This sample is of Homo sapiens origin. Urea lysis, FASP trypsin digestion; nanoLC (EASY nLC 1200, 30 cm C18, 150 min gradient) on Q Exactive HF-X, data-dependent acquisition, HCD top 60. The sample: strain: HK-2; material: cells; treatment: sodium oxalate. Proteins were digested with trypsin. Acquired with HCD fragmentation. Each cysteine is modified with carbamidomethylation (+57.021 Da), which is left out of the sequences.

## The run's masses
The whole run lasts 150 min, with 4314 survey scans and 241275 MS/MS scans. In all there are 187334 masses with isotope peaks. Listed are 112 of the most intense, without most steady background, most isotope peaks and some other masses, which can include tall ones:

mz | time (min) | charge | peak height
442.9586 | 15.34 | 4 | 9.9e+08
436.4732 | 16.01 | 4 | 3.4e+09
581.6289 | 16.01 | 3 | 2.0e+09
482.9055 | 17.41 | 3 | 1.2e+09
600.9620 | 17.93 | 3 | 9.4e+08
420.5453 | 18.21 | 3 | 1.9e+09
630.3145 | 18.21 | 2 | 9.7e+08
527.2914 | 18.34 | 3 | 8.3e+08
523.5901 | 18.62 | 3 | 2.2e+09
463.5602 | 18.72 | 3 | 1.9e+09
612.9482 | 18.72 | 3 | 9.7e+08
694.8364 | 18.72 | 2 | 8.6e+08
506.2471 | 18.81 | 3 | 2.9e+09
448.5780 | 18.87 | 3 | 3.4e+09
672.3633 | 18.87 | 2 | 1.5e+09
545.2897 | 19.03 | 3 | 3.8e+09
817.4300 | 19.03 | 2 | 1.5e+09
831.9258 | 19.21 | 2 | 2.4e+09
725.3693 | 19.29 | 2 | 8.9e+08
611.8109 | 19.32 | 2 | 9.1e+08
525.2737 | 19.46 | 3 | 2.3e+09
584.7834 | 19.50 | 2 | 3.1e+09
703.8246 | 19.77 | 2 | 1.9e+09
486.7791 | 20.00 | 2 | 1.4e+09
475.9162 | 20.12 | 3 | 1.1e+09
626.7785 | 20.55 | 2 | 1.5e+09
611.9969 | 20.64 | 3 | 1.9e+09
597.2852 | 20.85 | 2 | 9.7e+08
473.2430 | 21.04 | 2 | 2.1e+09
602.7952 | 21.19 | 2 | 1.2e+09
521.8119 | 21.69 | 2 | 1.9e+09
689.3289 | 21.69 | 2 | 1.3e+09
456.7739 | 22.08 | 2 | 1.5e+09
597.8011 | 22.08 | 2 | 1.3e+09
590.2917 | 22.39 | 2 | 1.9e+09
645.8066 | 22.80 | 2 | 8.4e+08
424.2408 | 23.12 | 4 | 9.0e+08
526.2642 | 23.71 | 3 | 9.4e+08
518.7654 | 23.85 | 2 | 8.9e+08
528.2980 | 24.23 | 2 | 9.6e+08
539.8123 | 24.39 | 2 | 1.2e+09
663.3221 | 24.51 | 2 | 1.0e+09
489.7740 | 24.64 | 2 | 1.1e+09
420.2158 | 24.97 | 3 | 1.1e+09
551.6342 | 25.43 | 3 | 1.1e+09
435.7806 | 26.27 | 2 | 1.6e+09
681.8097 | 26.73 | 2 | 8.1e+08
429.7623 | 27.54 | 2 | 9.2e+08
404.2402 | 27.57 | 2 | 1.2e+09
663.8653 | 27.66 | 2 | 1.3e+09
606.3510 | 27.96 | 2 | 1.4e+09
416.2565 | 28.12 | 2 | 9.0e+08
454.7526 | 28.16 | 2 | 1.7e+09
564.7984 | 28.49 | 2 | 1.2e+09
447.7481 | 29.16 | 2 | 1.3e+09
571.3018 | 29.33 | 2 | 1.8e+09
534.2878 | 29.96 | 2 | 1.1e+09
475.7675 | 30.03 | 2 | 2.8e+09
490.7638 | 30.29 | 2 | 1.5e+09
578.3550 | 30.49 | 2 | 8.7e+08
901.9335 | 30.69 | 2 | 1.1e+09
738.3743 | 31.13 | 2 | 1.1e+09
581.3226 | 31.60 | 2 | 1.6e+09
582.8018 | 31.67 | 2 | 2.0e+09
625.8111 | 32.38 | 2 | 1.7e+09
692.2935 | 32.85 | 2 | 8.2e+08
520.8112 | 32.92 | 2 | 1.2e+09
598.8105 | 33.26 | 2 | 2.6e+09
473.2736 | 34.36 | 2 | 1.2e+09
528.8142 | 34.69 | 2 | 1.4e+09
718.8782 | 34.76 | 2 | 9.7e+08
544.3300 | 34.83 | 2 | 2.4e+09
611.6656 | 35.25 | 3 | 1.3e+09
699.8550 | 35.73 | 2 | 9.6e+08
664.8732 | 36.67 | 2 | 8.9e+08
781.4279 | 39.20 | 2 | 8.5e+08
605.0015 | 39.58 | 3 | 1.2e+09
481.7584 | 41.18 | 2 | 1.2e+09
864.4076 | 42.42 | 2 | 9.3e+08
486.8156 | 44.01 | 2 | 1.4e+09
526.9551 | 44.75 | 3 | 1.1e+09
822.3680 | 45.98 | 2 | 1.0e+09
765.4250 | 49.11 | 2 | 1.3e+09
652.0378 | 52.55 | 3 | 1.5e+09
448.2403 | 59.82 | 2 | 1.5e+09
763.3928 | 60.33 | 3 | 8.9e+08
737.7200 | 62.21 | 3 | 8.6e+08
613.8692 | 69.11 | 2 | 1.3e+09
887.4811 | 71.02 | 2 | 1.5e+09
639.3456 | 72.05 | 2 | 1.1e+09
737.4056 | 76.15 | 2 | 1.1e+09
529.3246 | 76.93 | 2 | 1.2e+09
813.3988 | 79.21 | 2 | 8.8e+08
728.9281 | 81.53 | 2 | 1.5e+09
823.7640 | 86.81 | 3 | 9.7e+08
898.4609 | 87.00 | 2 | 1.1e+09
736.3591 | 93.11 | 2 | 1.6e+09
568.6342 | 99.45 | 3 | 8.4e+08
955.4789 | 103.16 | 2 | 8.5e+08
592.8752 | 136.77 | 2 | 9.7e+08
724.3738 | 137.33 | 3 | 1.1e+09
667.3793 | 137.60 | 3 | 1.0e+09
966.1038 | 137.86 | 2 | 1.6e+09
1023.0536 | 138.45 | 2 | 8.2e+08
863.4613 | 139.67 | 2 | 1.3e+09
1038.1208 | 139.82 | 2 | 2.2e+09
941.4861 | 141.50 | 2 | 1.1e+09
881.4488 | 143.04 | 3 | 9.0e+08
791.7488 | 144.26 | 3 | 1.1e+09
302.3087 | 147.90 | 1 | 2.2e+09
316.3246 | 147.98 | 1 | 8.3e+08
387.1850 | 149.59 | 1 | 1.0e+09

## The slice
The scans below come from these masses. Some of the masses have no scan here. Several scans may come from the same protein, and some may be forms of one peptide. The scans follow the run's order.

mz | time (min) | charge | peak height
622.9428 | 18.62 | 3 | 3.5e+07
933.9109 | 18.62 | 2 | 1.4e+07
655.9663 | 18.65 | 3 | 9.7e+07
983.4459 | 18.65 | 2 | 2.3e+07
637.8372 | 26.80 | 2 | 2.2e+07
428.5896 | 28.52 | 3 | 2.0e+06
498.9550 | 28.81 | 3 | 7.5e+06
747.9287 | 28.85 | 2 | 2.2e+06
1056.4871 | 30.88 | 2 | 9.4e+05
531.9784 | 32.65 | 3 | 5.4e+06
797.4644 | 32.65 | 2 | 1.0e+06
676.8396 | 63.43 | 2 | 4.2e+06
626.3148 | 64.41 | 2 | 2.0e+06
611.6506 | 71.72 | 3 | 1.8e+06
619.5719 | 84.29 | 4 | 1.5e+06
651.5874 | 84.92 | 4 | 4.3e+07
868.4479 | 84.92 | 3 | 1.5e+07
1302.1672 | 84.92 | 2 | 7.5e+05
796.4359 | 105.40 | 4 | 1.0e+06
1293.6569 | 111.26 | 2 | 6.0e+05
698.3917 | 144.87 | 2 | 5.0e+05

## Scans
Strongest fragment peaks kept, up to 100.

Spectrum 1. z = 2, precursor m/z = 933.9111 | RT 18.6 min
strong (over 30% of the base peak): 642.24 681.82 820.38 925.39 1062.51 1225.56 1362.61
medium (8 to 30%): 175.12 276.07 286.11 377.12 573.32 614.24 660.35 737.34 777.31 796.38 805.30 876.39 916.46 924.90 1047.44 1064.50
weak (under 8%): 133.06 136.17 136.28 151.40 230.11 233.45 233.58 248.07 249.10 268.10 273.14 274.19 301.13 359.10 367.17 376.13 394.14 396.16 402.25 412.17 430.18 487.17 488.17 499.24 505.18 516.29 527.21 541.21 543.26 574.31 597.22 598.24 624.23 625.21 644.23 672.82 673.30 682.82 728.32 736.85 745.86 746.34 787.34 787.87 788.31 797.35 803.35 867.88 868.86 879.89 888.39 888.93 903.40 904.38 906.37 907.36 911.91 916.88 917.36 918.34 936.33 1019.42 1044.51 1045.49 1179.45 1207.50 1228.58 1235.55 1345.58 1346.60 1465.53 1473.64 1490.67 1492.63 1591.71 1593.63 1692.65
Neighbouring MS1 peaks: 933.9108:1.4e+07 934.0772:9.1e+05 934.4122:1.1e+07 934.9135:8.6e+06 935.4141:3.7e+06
Best hit: DCTQHYELCSGNQVR
Confidence: firm, 99%
Protein: Thioredoxin domain-containing protein 5 (TXNDC5, Q8NBS9)
Explained peaks: {"y1": 175.12, "internal TQ": 230.11, "a2": 248.07, "internal HY-CO": 273.14, "y2": 274.19, "b2": 276.07, "internal HY": 301.13, "b3-H2O": 359.10, "b3": 377.12, "y3": 402.25, "internal HYE-H2O": 412.17, "internal HYE": 430.18, "b4-H2O": 487.17, "b4": 505.18, "y4": 516.29, "internal CTQH": 527.21, "y5": 573.32, "a5": 614.24, "b5-H2O": 624.23, "b5-NH3": 625.21, "b5": 642.24, "y6": 660.35, "y11-H2O^2": 672.82, "y11-NH3^2": 673.30, "y11^2": 681.82, "y12-H2O^2": 736.85, "y12-NH3^2": 737.34, "y12^2": 745.86, "a6": 777.31, "y13-NH3^2": 787.87, "b13-H2O^2": 788.31, "y13^2": 796.38, "y7-NH3": 803.35, "b6": 805.30, "y7": 820.38, "y14-NH3^2": 867.88, "y14^2": 876.39, "p-H2O^2": 924.90, "p-NH3^2": 925.39, "y9-H2O": 1044.51, "y9-NH3": 1045.49, "b8": 1047.44, "y9": 1062.51, "b13": 1593.63}

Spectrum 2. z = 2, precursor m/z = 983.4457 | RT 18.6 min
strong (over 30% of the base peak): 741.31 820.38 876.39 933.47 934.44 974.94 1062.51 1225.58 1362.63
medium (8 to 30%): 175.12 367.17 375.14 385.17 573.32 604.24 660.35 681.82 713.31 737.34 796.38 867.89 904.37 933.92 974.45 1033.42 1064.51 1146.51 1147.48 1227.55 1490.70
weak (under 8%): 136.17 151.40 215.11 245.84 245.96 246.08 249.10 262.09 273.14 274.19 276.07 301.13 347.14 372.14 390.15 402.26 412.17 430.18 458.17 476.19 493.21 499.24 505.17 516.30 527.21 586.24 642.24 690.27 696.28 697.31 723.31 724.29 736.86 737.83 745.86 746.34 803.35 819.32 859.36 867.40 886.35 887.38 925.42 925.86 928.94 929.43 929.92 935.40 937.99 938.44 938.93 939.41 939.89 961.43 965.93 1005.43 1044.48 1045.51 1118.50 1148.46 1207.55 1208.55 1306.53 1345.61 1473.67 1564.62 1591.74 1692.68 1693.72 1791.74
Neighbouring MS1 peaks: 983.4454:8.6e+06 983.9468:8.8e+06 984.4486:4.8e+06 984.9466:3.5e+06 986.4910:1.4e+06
Compared with scan 1, the neutral mass is about 99.07 Da heavier. The two peak together, so the shorter may have broken off the longer in the ion source. Recurring here: scan 1's y5, y6, y7, y9, y11^2, y12^2, y13^2 and y14^2. Shifted by that mass: scan 1's b2 to 375.14 (b3 here), b3 to 476.19 (b4 here), b4 to 604.24 (b5 here), b5 to 741.31 (b6 here), b6 to 904.37 (b7 here).
Best hit: VDCTQHYELCSGNQVR
Confidence: firm, 99%
Protein: Thioredoxin domain-containing protein 5 (TXNDC5, Q8NBS9)
Explained peaks: {"y1": 175.12, "b2": 215.11, "internal CT": 262.09, "internal HY-CO": 273.14, "y2": 274.19, "internal DC": 276.07, "internal HY": 301.13, "a3": 347.14, "internal CTQ-H2O": 372.14, "b3": 375.14, "internal CTQ": 390.15, "internal HYE-H2O": 412.17, "internal HYE": 430.18, "b4-H2O": 458.17, "b4": 476.19, "internal DCTQ": 505.17, "y4": 516.30, "internal CTQH": 527.21, "y5": 573.32, "b5-H2O": 586.24, "b5": 604.24, "y6": 660.35, "y11^2": 681.82, "a6": 713.31, "y12-NH3^2": 737.34, "b6": 741.31, "y12^2": 745.86, "y13^2": 796.38, "y7-NH3": 803.35, "y7": 820.38, "y14-NH3^2": 867.89, "y14^2": 876.39, "b15-H2O^2": 887.38, "b7": 904.37, "y8": 933.47, "y15^2": 933.92, "p-H2O^2": 974.45, "p-NH3^2": 974.94, "b8": 1033.42, "y9": 1062.51, "a9": 1118.50, "b9": 1146.51, "y10-NH3": 1208.55, "y10": 1225.58, "b10": 1306.53, "y11-NH3": 1345.61, "y11": 1362.63, "y12-NH3": 1473.67, "y12": 1490.70, "b13": 1564.62, "y13": 1591.74, "b14": 1692.68}

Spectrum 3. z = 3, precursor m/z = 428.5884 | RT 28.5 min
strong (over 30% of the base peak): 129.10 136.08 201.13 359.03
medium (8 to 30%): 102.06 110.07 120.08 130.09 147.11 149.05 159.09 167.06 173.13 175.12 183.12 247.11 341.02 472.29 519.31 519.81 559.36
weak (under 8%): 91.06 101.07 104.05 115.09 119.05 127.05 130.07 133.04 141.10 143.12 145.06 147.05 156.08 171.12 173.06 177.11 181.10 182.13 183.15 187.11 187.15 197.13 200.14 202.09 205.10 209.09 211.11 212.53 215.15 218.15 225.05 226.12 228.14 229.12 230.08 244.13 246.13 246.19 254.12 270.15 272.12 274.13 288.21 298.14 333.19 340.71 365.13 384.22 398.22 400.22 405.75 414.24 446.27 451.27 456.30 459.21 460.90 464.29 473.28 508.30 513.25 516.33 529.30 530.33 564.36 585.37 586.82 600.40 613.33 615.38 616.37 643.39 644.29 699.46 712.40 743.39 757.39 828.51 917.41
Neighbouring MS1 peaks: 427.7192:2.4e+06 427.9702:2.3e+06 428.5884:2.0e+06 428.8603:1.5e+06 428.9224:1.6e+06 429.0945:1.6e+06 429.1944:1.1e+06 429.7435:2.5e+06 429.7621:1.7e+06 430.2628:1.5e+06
Best hit: DLQVEVKPSIR
Confidence: good, 85%
Protein: Zinc finger RNA-binding protein (ZFR, Q96KR1)
Explained peaks: {"immonium Q": 101.07, "immonium E": 102.06, "y1": 175.12, "a2": 201.13, "b2-H2O": 211.11, "y4-NH3^2": 228.14, "b2": 229.12, "y2": 288.21, "b7-NH3^2": 398.22, "y7-H2O^2": 405.75, "y8^2": 464.29, "y4": 472.29, "y9-H2O^2": 519.31, "y9-NH3^2": 519.81, "y5": 600.40, "y6": 699.46, "y7": 828.51}

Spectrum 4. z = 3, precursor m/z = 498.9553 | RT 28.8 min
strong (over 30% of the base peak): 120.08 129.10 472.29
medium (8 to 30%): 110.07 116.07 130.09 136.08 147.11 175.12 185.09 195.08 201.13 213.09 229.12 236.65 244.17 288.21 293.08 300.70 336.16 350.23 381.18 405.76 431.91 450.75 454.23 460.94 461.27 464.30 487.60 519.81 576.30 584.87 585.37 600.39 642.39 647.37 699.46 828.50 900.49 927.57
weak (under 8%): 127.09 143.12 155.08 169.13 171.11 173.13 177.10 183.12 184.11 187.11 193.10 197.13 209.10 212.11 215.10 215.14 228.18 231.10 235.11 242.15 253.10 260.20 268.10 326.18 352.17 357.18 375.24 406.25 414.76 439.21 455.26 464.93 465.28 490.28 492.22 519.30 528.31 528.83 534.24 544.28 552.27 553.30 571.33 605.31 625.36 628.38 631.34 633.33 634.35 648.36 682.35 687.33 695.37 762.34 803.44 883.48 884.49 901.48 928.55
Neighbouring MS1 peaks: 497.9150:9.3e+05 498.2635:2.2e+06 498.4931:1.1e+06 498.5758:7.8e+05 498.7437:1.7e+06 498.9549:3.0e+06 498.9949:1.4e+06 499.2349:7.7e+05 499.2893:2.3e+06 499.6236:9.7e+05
Relative to scan 3, the neutral mass is about 211.10 Da heavier. Shared peaks include scan 3's y1, y2, y4, y5, y6, y7 and y8^2.
Best hit: NPDLQVEVKPSIR
Confidence: firm, 99%
Protein: Zinc finger RNA-binding protein (ZFR, Q96KR1)
Explained peaks: {"y1": 175.12, "a2": 184.11, "b2-NH3": 195.08, "b2": 212.11, "y4^2": 236.65, "y2": 288.21, "y5^2": 300.70, "internal PDL": 326.18, "y6^2": 350.23, "internal DLQ": 357.18, "y3": 375.24, "y7-H2O^2": 405.76, "y7-NH3^2": 406.25, "y7^2": 414.76, "internal PDLQ": 454.23, "y4-NH3": 455.26, "y12^3": 460.94, "y12^3 13C": 461.27, "y8^2": 464.30, "y4": 472.29, "y9-NH3^2": 519.81, "y9^2": 528.31, "y10^2": 584.87, "y5": 600.39, "y11^2": 642.39, "internal PDLQVE": 682.35, "y6": 699.46, "y7": 828.50, "y8": 927.57}

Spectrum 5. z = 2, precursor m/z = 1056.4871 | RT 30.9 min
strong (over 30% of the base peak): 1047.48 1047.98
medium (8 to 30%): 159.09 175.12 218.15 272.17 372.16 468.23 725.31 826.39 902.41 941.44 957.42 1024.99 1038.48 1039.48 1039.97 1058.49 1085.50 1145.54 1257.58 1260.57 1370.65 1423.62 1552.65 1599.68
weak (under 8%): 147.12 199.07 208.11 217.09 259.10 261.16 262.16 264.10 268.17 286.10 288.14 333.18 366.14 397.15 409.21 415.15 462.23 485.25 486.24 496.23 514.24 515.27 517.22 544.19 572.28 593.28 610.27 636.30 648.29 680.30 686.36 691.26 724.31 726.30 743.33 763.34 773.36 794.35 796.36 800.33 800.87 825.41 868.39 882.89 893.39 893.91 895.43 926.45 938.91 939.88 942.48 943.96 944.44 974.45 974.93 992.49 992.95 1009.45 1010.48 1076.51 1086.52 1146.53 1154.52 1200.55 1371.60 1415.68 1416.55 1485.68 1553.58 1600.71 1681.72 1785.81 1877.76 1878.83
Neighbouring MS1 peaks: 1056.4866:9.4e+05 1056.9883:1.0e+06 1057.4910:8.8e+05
Best hit: QPTWNDLGDKYNSMEDAK
Confidence: good, 90%
Protein: Thioredoxin domain-containing protein 5 (TXNDC5, Q8NBS9)
Explained peaks: {"y1": 147.12, "immonium W": 159.09, "b2-H2O": 208.11, "y2": 218.15, "y3": 333.18, "y4": 462.23, "b4-NH3": 496.23, "y5": 593.28, "b5-NH3": 610.27, "y6": 680.30, "b6-H2O": 724.31, "y13^2": 743.33, "y7": 794.35, "y15^2": 893.39, "b16-H2O^2": 938.91, "y8": 957.42, "b17-NH3^2": 974.93, "b9-H2O": 1009.45, "p-H2O^2": 1047.48, "p-NH3^2": 1047.98, "y9": 1085.50, "y10": 1200.55, "y12": 1370.65, "y13": 1485.68, "y14": 1599.68, "y15": 1785.81, "b16-NH3": 1877.76}

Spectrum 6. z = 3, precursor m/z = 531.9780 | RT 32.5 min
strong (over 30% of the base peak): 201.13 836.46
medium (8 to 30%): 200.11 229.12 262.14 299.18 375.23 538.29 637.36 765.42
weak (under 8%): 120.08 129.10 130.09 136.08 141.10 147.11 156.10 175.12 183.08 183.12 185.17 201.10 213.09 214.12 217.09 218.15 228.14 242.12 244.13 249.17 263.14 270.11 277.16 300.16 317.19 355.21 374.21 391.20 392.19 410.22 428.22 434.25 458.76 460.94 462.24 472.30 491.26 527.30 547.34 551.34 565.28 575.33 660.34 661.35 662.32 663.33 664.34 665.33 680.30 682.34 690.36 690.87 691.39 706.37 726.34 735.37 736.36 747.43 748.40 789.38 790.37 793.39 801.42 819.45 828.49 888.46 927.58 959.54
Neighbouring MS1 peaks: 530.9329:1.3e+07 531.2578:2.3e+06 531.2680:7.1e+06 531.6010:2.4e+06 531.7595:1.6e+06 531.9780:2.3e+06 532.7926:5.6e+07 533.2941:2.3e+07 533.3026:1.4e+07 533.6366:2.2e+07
Against scan 4, this peptide measures about 99.07 Da heavier. The peaks in common include scan 4's y1, y4, y7, y8 and y12^3.
Best hit: VNPDLQVEVKPSIR
Confidence: good, 90%
Protein: Zinc finger RNA-binding protein (ZFR, Q96KR1)
Explained peaks: {"y1": 175.12, "b2": 214.12, "y4-NH3^2": 228.14, "y3": 375.23, "y12^3": 460.94, "y4": 472.30, "b7-H2O": 748.40, "y7": 828.49, "y8": 927.58}

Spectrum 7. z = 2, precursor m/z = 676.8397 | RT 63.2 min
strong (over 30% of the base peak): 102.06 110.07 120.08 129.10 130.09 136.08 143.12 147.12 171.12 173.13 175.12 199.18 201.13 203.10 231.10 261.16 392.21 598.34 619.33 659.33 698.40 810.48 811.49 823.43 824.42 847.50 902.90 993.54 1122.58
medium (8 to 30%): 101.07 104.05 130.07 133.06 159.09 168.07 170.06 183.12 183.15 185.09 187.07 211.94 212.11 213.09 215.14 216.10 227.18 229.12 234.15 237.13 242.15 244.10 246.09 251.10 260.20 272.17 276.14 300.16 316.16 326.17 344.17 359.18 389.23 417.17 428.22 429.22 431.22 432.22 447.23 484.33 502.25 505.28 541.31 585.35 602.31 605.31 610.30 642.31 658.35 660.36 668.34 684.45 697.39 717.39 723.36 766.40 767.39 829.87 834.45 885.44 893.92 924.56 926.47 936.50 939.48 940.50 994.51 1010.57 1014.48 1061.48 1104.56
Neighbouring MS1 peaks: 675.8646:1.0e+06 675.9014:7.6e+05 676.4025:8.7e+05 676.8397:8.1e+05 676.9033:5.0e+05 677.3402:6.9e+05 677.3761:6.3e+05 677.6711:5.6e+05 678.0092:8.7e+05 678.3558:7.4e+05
Best hit: TEEGLGFNIMGGK
Confidence: firm, 99%
Protein: Protein lin-7 homolog C (LIN7C, Q9NUP9)
Explained peaks: {"immonium E": 102.06, "immonium M": 104.05, "immonium F": 120.08, "y1-H2O": 129.10, "y1-NH3": 130.09, "y1": 147.12, "a2": 203.10, "b2-H2O": 213.09, "b2": 231.10, "internal MGG": 246.09, "y3": 261.16, "internal EGL": 300.16, "internal NIM": 359.18, "y4": 392.21, "b4": 417.17, "y5": 505.28, "y6-NH3": 602.31, "y6": 619.33, "y7": 766.40, "y8": 823.43, "y9": 936.50, "y10": 993.54, "y11-H2O": 1104.56, "y11": 1122.58}

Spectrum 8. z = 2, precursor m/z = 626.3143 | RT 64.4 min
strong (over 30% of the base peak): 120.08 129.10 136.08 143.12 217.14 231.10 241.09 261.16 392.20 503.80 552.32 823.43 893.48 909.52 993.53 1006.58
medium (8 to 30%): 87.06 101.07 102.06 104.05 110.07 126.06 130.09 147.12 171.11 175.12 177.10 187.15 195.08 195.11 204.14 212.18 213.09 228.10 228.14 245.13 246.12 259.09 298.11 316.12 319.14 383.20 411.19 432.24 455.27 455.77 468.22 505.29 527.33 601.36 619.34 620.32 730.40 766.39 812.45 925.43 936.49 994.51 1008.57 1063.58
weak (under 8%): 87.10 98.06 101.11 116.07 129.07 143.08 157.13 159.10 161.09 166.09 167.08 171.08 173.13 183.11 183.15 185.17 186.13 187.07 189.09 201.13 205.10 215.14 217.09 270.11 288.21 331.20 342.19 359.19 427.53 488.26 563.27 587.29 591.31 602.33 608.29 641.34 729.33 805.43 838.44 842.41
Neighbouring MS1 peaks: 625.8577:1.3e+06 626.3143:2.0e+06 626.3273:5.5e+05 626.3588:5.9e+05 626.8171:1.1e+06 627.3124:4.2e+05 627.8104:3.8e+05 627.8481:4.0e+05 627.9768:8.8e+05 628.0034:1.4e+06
Relative to scan 7, the neutral mass is about 101.05 Da lighter. The peaks in common include that scan's y3, y4, y5, y6, y7, y8, y9 and y10. Shifted by that mass: that scan's b4 to 316.12 (b3 here).
Best hit: EEGLGFNIMGGK
Confidence: firm, 99%
Protein: Protein lin-7 homolog C (LIN7C, Q9NUP9)
Explained peaks: {"immonium N": 87.06, "immonium K": 101.11, "a1": 102.06, "immonium M": 104.05, "immonium F": 120.08, "y1-H2O": 129.10, "y1-NH3": 130.09, "y1": 147.12, "y2-H2O": 186.13, "y2": 204.14, "internal GLG": 228.14, "a2": 231.10, "b2-H2O": 241.09, "b2": 259.09, "y3": 261.16, "b3-H2O": 298.11, "b3": 316.12, "internal GFN": 319.14, "y4": 392.20, "b4-H2O": 411.19, "b5-H2O": 468.22, "y5-NH3": 488.26, "y5": 505.29, "y6": 619.34, "b7-H2O": 729.33, "y7": 766.39, "y8": 823.43, "b8-H2O": 842.41, "y9": 936.49, "y10": 993.53}

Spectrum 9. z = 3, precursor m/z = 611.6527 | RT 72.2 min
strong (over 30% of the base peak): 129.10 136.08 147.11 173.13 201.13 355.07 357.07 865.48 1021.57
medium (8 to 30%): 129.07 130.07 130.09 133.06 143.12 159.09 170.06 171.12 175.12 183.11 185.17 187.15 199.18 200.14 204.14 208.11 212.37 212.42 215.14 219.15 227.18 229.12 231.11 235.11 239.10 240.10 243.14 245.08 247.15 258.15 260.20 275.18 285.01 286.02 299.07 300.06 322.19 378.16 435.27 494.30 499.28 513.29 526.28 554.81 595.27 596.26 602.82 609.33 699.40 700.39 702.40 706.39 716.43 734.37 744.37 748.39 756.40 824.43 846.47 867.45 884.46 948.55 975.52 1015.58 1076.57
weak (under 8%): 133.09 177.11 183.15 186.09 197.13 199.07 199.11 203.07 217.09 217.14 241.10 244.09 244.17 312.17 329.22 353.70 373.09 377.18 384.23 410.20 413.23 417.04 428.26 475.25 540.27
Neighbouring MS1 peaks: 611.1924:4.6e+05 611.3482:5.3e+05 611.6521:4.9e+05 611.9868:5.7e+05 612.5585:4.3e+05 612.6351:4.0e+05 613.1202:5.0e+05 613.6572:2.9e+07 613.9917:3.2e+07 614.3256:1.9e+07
Best hit: LAHLVGDQDQFDSFLK
Confidence: good, 90%
Protein: Aminopeptidase B (RNPEP, Q9H4A4)
Explained peaks: {"y1-H2O": 129.10, "y1-NH3": 130.09, "y1": 147.11, "y3^2": 204.14, "y2": 260.20, "b3": 322.19, "b7^2": 353.70, "b4": 435.27, "b9^2": 475.25, "y4": 494.30, "y5": 609.33, "b7": 706.39, "y6": 756.40, "y7": 884.46}

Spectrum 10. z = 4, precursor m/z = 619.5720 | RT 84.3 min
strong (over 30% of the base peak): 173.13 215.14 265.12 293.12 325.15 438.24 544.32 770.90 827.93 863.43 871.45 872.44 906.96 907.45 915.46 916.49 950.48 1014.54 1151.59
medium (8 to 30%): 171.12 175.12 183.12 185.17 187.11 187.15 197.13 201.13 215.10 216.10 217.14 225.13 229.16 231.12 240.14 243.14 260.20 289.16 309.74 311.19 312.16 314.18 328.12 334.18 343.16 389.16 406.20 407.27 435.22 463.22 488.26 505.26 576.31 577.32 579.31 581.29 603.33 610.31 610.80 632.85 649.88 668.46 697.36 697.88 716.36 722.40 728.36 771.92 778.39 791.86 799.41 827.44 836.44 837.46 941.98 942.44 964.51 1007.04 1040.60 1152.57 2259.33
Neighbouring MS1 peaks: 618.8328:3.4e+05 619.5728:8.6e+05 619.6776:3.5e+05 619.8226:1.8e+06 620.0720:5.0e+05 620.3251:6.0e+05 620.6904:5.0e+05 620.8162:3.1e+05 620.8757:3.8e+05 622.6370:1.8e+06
Best hit: GLYELSASNFELHVAQGDHFIK
Confidence: firm, 99%
Protein: Thioredoxin domain-containing protein 5 (TXNDC5, Q8NBS9)
Explained peaks: {"b2": 171.12, "y2": 260.20, "b3": 334.18, "y3": 407.27, "a4": 435.22, "b4": 463.22, "y4": 544.32, "b5": 576.31, "y15^3": 581.29, "y11^2": 632.85, "y12^2": 697.36, "y6": 716.36, "y13^2": 770.90, "y14^2": 827.93, "y15^2": 871.45, "y16^2": 906.96, "y16^2 13C": 907.45, "y8": 915.46, "y17^2": 950.48, "y9": 1014.54, "y10": 1151.59}

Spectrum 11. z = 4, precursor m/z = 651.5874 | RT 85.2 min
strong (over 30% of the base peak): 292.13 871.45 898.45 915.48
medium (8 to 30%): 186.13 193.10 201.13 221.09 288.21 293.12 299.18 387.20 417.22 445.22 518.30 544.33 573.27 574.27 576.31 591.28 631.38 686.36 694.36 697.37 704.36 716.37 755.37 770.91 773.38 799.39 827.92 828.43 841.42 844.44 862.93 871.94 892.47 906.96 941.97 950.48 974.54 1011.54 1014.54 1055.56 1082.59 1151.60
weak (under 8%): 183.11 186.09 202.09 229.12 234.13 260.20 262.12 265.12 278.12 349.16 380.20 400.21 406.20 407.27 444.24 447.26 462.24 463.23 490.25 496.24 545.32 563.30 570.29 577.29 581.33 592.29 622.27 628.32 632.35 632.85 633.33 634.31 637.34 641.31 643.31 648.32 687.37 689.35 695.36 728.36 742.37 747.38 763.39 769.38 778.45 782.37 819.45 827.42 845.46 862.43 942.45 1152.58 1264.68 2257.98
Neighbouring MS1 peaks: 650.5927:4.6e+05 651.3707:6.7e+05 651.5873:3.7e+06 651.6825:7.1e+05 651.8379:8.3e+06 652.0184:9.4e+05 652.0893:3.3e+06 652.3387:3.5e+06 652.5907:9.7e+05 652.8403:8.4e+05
Relative to scan 10, this peptide measures about 128.06 Da heavier. The peaks in common include that scan's y10, y11^2, y12^2, y13^2, y14^2, y15^2, y16^2 and y17^2. Shifted by that mass: scan 10's b2 to 299.18 (b3 here), b3 to 462.24 (b4 here), b4 to 591.28 (b5 here), b5 to 704.36 (b6 here).
Best hit: QGLYELSASNFELHVAQGDHFIK
Confidence: firm, 99%
Protein: Thioredoxin domain-containing protein 5 (TXNDC5, Q8NBS9)
Explained peaks: {"internal LS-H2O": 183.11, "b2": 186.09, "internal LS": 201.13, "y2": 260.20, "b3": 299.18, "internal SNF": 349.16, "internal LYE": 406.20, "y3": 407.27, "b4-NH3": 445.22, "b4": 462.24, "y4": 544.33, "b5-H2O": 573.27, "y10^2": 576.31, "b5": 591.28, "y11^2": 632.85, "b6-H2O": 686.36, "y12^2": 697.37, "b6": 704.36, "y6": 716.37, "y13^2": 770.91, "b7-H2O": 773.38, "y7-NH3": 827.42, "y14^2": 827.92, "y7": 844.44, "b8": 862.43, "y15-NH3^2": 862.93, "y15^2": 871.45, "b16-NH3^2": 871.94, "y8-NH3": 898.45, "y16^2": 906.96, "y8": 915.48, "y17-NH3^2": 941.97, "y17^2": 950.48, "y9": 1014.54, "y10": 1151.60, "y11": 1264.68}

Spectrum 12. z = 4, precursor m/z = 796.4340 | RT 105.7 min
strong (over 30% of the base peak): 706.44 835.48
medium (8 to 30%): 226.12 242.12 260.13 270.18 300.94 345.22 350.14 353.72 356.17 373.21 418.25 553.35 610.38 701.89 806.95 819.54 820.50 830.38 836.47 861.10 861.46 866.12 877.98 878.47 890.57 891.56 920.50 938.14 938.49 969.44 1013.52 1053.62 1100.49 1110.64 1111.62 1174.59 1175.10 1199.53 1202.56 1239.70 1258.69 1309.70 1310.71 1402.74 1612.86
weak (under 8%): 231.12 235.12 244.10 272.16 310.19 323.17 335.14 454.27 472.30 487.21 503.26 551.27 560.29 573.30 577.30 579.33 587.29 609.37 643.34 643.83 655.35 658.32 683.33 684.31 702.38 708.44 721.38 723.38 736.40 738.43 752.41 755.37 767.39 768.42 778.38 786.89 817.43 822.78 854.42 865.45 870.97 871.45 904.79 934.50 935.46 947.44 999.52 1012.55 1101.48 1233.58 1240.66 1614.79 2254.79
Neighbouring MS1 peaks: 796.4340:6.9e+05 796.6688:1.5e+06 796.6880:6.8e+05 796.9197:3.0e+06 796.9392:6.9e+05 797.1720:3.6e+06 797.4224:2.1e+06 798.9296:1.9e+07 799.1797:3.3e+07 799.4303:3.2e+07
Best hit: DGGYPHGPPGPLGLLGVRPGMPPQPQGPAPLR
Confidence: good, 90%
Protein: Zinc finger RNA-binding protein (ZFR, Q96KR1)
Explained peaks: {"y8^2": 418.25, "y5": 553.35, "y11^2": 579.33, "y6": 610.38, "b14^2": 658.32, "y7": 738.43, "y8": 835.48, "b18^2": 870.97, "y17^2": 877.98, "b21^2": 1013.52, "b24^2": 1174.59, "b13": 1202.56}

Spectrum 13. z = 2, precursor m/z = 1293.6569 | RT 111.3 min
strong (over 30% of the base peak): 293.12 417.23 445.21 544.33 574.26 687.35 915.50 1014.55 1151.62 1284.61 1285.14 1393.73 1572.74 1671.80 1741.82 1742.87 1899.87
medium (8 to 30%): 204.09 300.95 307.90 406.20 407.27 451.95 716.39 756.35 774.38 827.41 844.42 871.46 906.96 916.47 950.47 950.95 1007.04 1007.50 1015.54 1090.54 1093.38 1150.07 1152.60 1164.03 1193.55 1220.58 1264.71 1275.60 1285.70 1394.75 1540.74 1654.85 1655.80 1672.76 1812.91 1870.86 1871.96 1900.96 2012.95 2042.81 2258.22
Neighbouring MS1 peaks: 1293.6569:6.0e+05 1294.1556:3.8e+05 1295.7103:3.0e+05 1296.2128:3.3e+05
Against scan 11, the neutral mass is about 17.02 Da lighter. The peaks in common include that scan's y3, y4, y7, y9, y16^2 and y17^2. Moved by the same mass: scan 11's b4 to 445.21, b5 to 574.26.
Best hit: [-17.0265]-QGLYELSASNFELHVAQGDHFIK
Confidence: firm, 99%
Protein: Thioredoxin domain-containing protein 5 (TXNDC5, Q8NBS9)
Explained peaks: {"y3": 407.27, "b4": 445.21, "y4": 544.33, "b5": 574.26, "b7-H2O": 756.35, "b7": 774.38, "b8-H2O": 827.41, "y7": 844.42, "y16^2": 906.96, "y17^2": 950.47, "y9": 1014.55, "b21^2": 1164.03, "b11": 1193.55, "b22^2": 1220.58, "p-H2O^2": 1284.61, "p-NH3^2": 1285.14, "y12": 1393.73, "b14": 1572.74, "y14": 1654.85, "b15": 1671.80, "b16": 1742.87, "y16": 1812.91, "b17": 1870.86}

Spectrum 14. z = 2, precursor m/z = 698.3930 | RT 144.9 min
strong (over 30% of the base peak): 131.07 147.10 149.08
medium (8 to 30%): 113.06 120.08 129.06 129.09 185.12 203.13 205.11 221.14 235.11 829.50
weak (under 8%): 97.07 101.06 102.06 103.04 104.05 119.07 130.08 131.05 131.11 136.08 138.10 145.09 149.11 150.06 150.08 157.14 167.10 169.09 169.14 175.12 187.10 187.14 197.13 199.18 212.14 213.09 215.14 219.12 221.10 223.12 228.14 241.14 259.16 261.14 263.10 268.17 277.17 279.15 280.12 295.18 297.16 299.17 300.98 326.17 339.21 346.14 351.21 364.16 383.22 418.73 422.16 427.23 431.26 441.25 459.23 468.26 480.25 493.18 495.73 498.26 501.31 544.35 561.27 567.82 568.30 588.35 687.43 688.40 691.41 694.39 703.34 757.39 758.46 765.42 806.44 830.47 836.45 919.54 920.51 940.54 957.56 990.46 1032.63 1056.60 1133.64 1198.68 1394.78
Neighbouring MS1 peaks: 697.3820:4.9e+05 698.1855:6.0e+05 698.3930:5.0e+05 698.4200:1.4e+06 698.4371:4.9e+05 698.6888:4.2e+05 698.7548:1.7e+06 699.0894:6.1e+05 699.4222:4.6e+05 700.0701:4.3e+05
Best hit: DFTLLDFINAVK
Confidence: fair, 70%
Protein: Ubiquitin-like modifier-activating enzyme 6 (UBA6, A0AVT1), if the peptide is right
Explained peaks: {"immonium F": 120.08, "y1-NH3": 130.08, "a2": 235.11, "b2": 263.10, "b3-H2O": 346.14, "b3": 364.16, "y4": 431.26, "b4-H2O": 459.23, "y5": 544.35, "y6": 691.41, "y7": 806.44, "y8": 919.54, "y9": 1032.63, "y10": 1133.64}

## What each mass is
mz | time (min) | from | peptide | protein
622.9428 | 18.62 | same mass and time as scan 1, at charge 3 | DCTQHYELCSGNQVR | TXNDC5
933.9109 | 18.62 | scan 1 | DCTQHYELCSGNQVR | TXNDC5
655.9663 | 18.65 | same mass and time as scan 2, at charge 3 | VDCTQHYELCSGNQVR | TXNDC5
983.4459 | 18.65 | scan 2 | VDCTQHYELCSGNQVR | TXNDC5
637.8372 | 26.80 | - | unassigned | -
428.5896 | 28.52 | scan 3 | DLQVEVKPSIR | ZFR
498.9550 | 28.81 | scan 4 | NPDLQVEVKPSIR | ZFR
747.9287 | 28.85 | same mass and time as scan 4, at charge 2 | NPDLQVEVKPSIR | ZFR
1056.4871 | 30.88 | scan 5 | QPTWNDLGDKYNSMEDAK | TXNDC5
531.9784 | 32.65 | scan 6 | VNPDLQVEVKPSIR | ZFR
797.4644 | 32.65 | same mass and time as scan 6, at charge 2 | VNPDLQVEVKPSIR | ZFR
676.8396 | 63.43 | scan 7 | TEEGLGFNIMGGK | LIN7C
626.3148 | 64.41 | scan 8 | EEGLGFNIMGGK | LIN7C
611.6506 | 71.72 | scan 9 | LAHLVGDQDQFDSFLK | RNPEP
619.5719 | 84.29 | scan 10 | GLYELSASNFELHVAQGDHFIK | TXNDC5
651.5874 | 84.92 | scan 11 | QGLYELSASNFELHVAQGDHFIK | TXNDC5
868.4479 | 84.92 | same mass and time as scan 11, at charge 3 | QGLYELSASNFELHVAQGDHFIK | TXNDC5
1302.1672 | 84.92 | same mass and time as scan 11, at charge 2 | QGLYELSASNFELHVAQGDHFIK | TXNDC5
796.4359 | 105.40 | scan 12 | DGGYPHGPPGPLGLLGVRPGMPPQPQGPAPLR | ZFR
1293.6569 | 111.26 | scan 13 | [-17.0265]-QGLYELSASNFELHVAQGDHFIK | TXNDC5
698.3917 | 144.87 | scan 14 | DFTLLDFINAVK (uncertain) | UBA6, if the peptide is right

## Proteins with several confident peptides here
- Scans 1, 2, 5, 10, 11 and 13: 5 peptides of Thioredoxin domain-containing protein 5 (TXNDC5, Q8NBS9). These scans cover residues 96-113, 189-211 and 245-260 of its 432 residues.
- Scans 3, 4, 6 and 12: 4 peptides of Zinc finger RNA-binding protein (ZFR, Q96KR1). These scans cover residues 614-627 and 686-717 of its 1074 residues.
- Scans 7 and 8: 2 peptides of Protein lin-7 homolog C (LIN7C, Q9NUP9). These scans cover residues 99-111 of its 197 residues.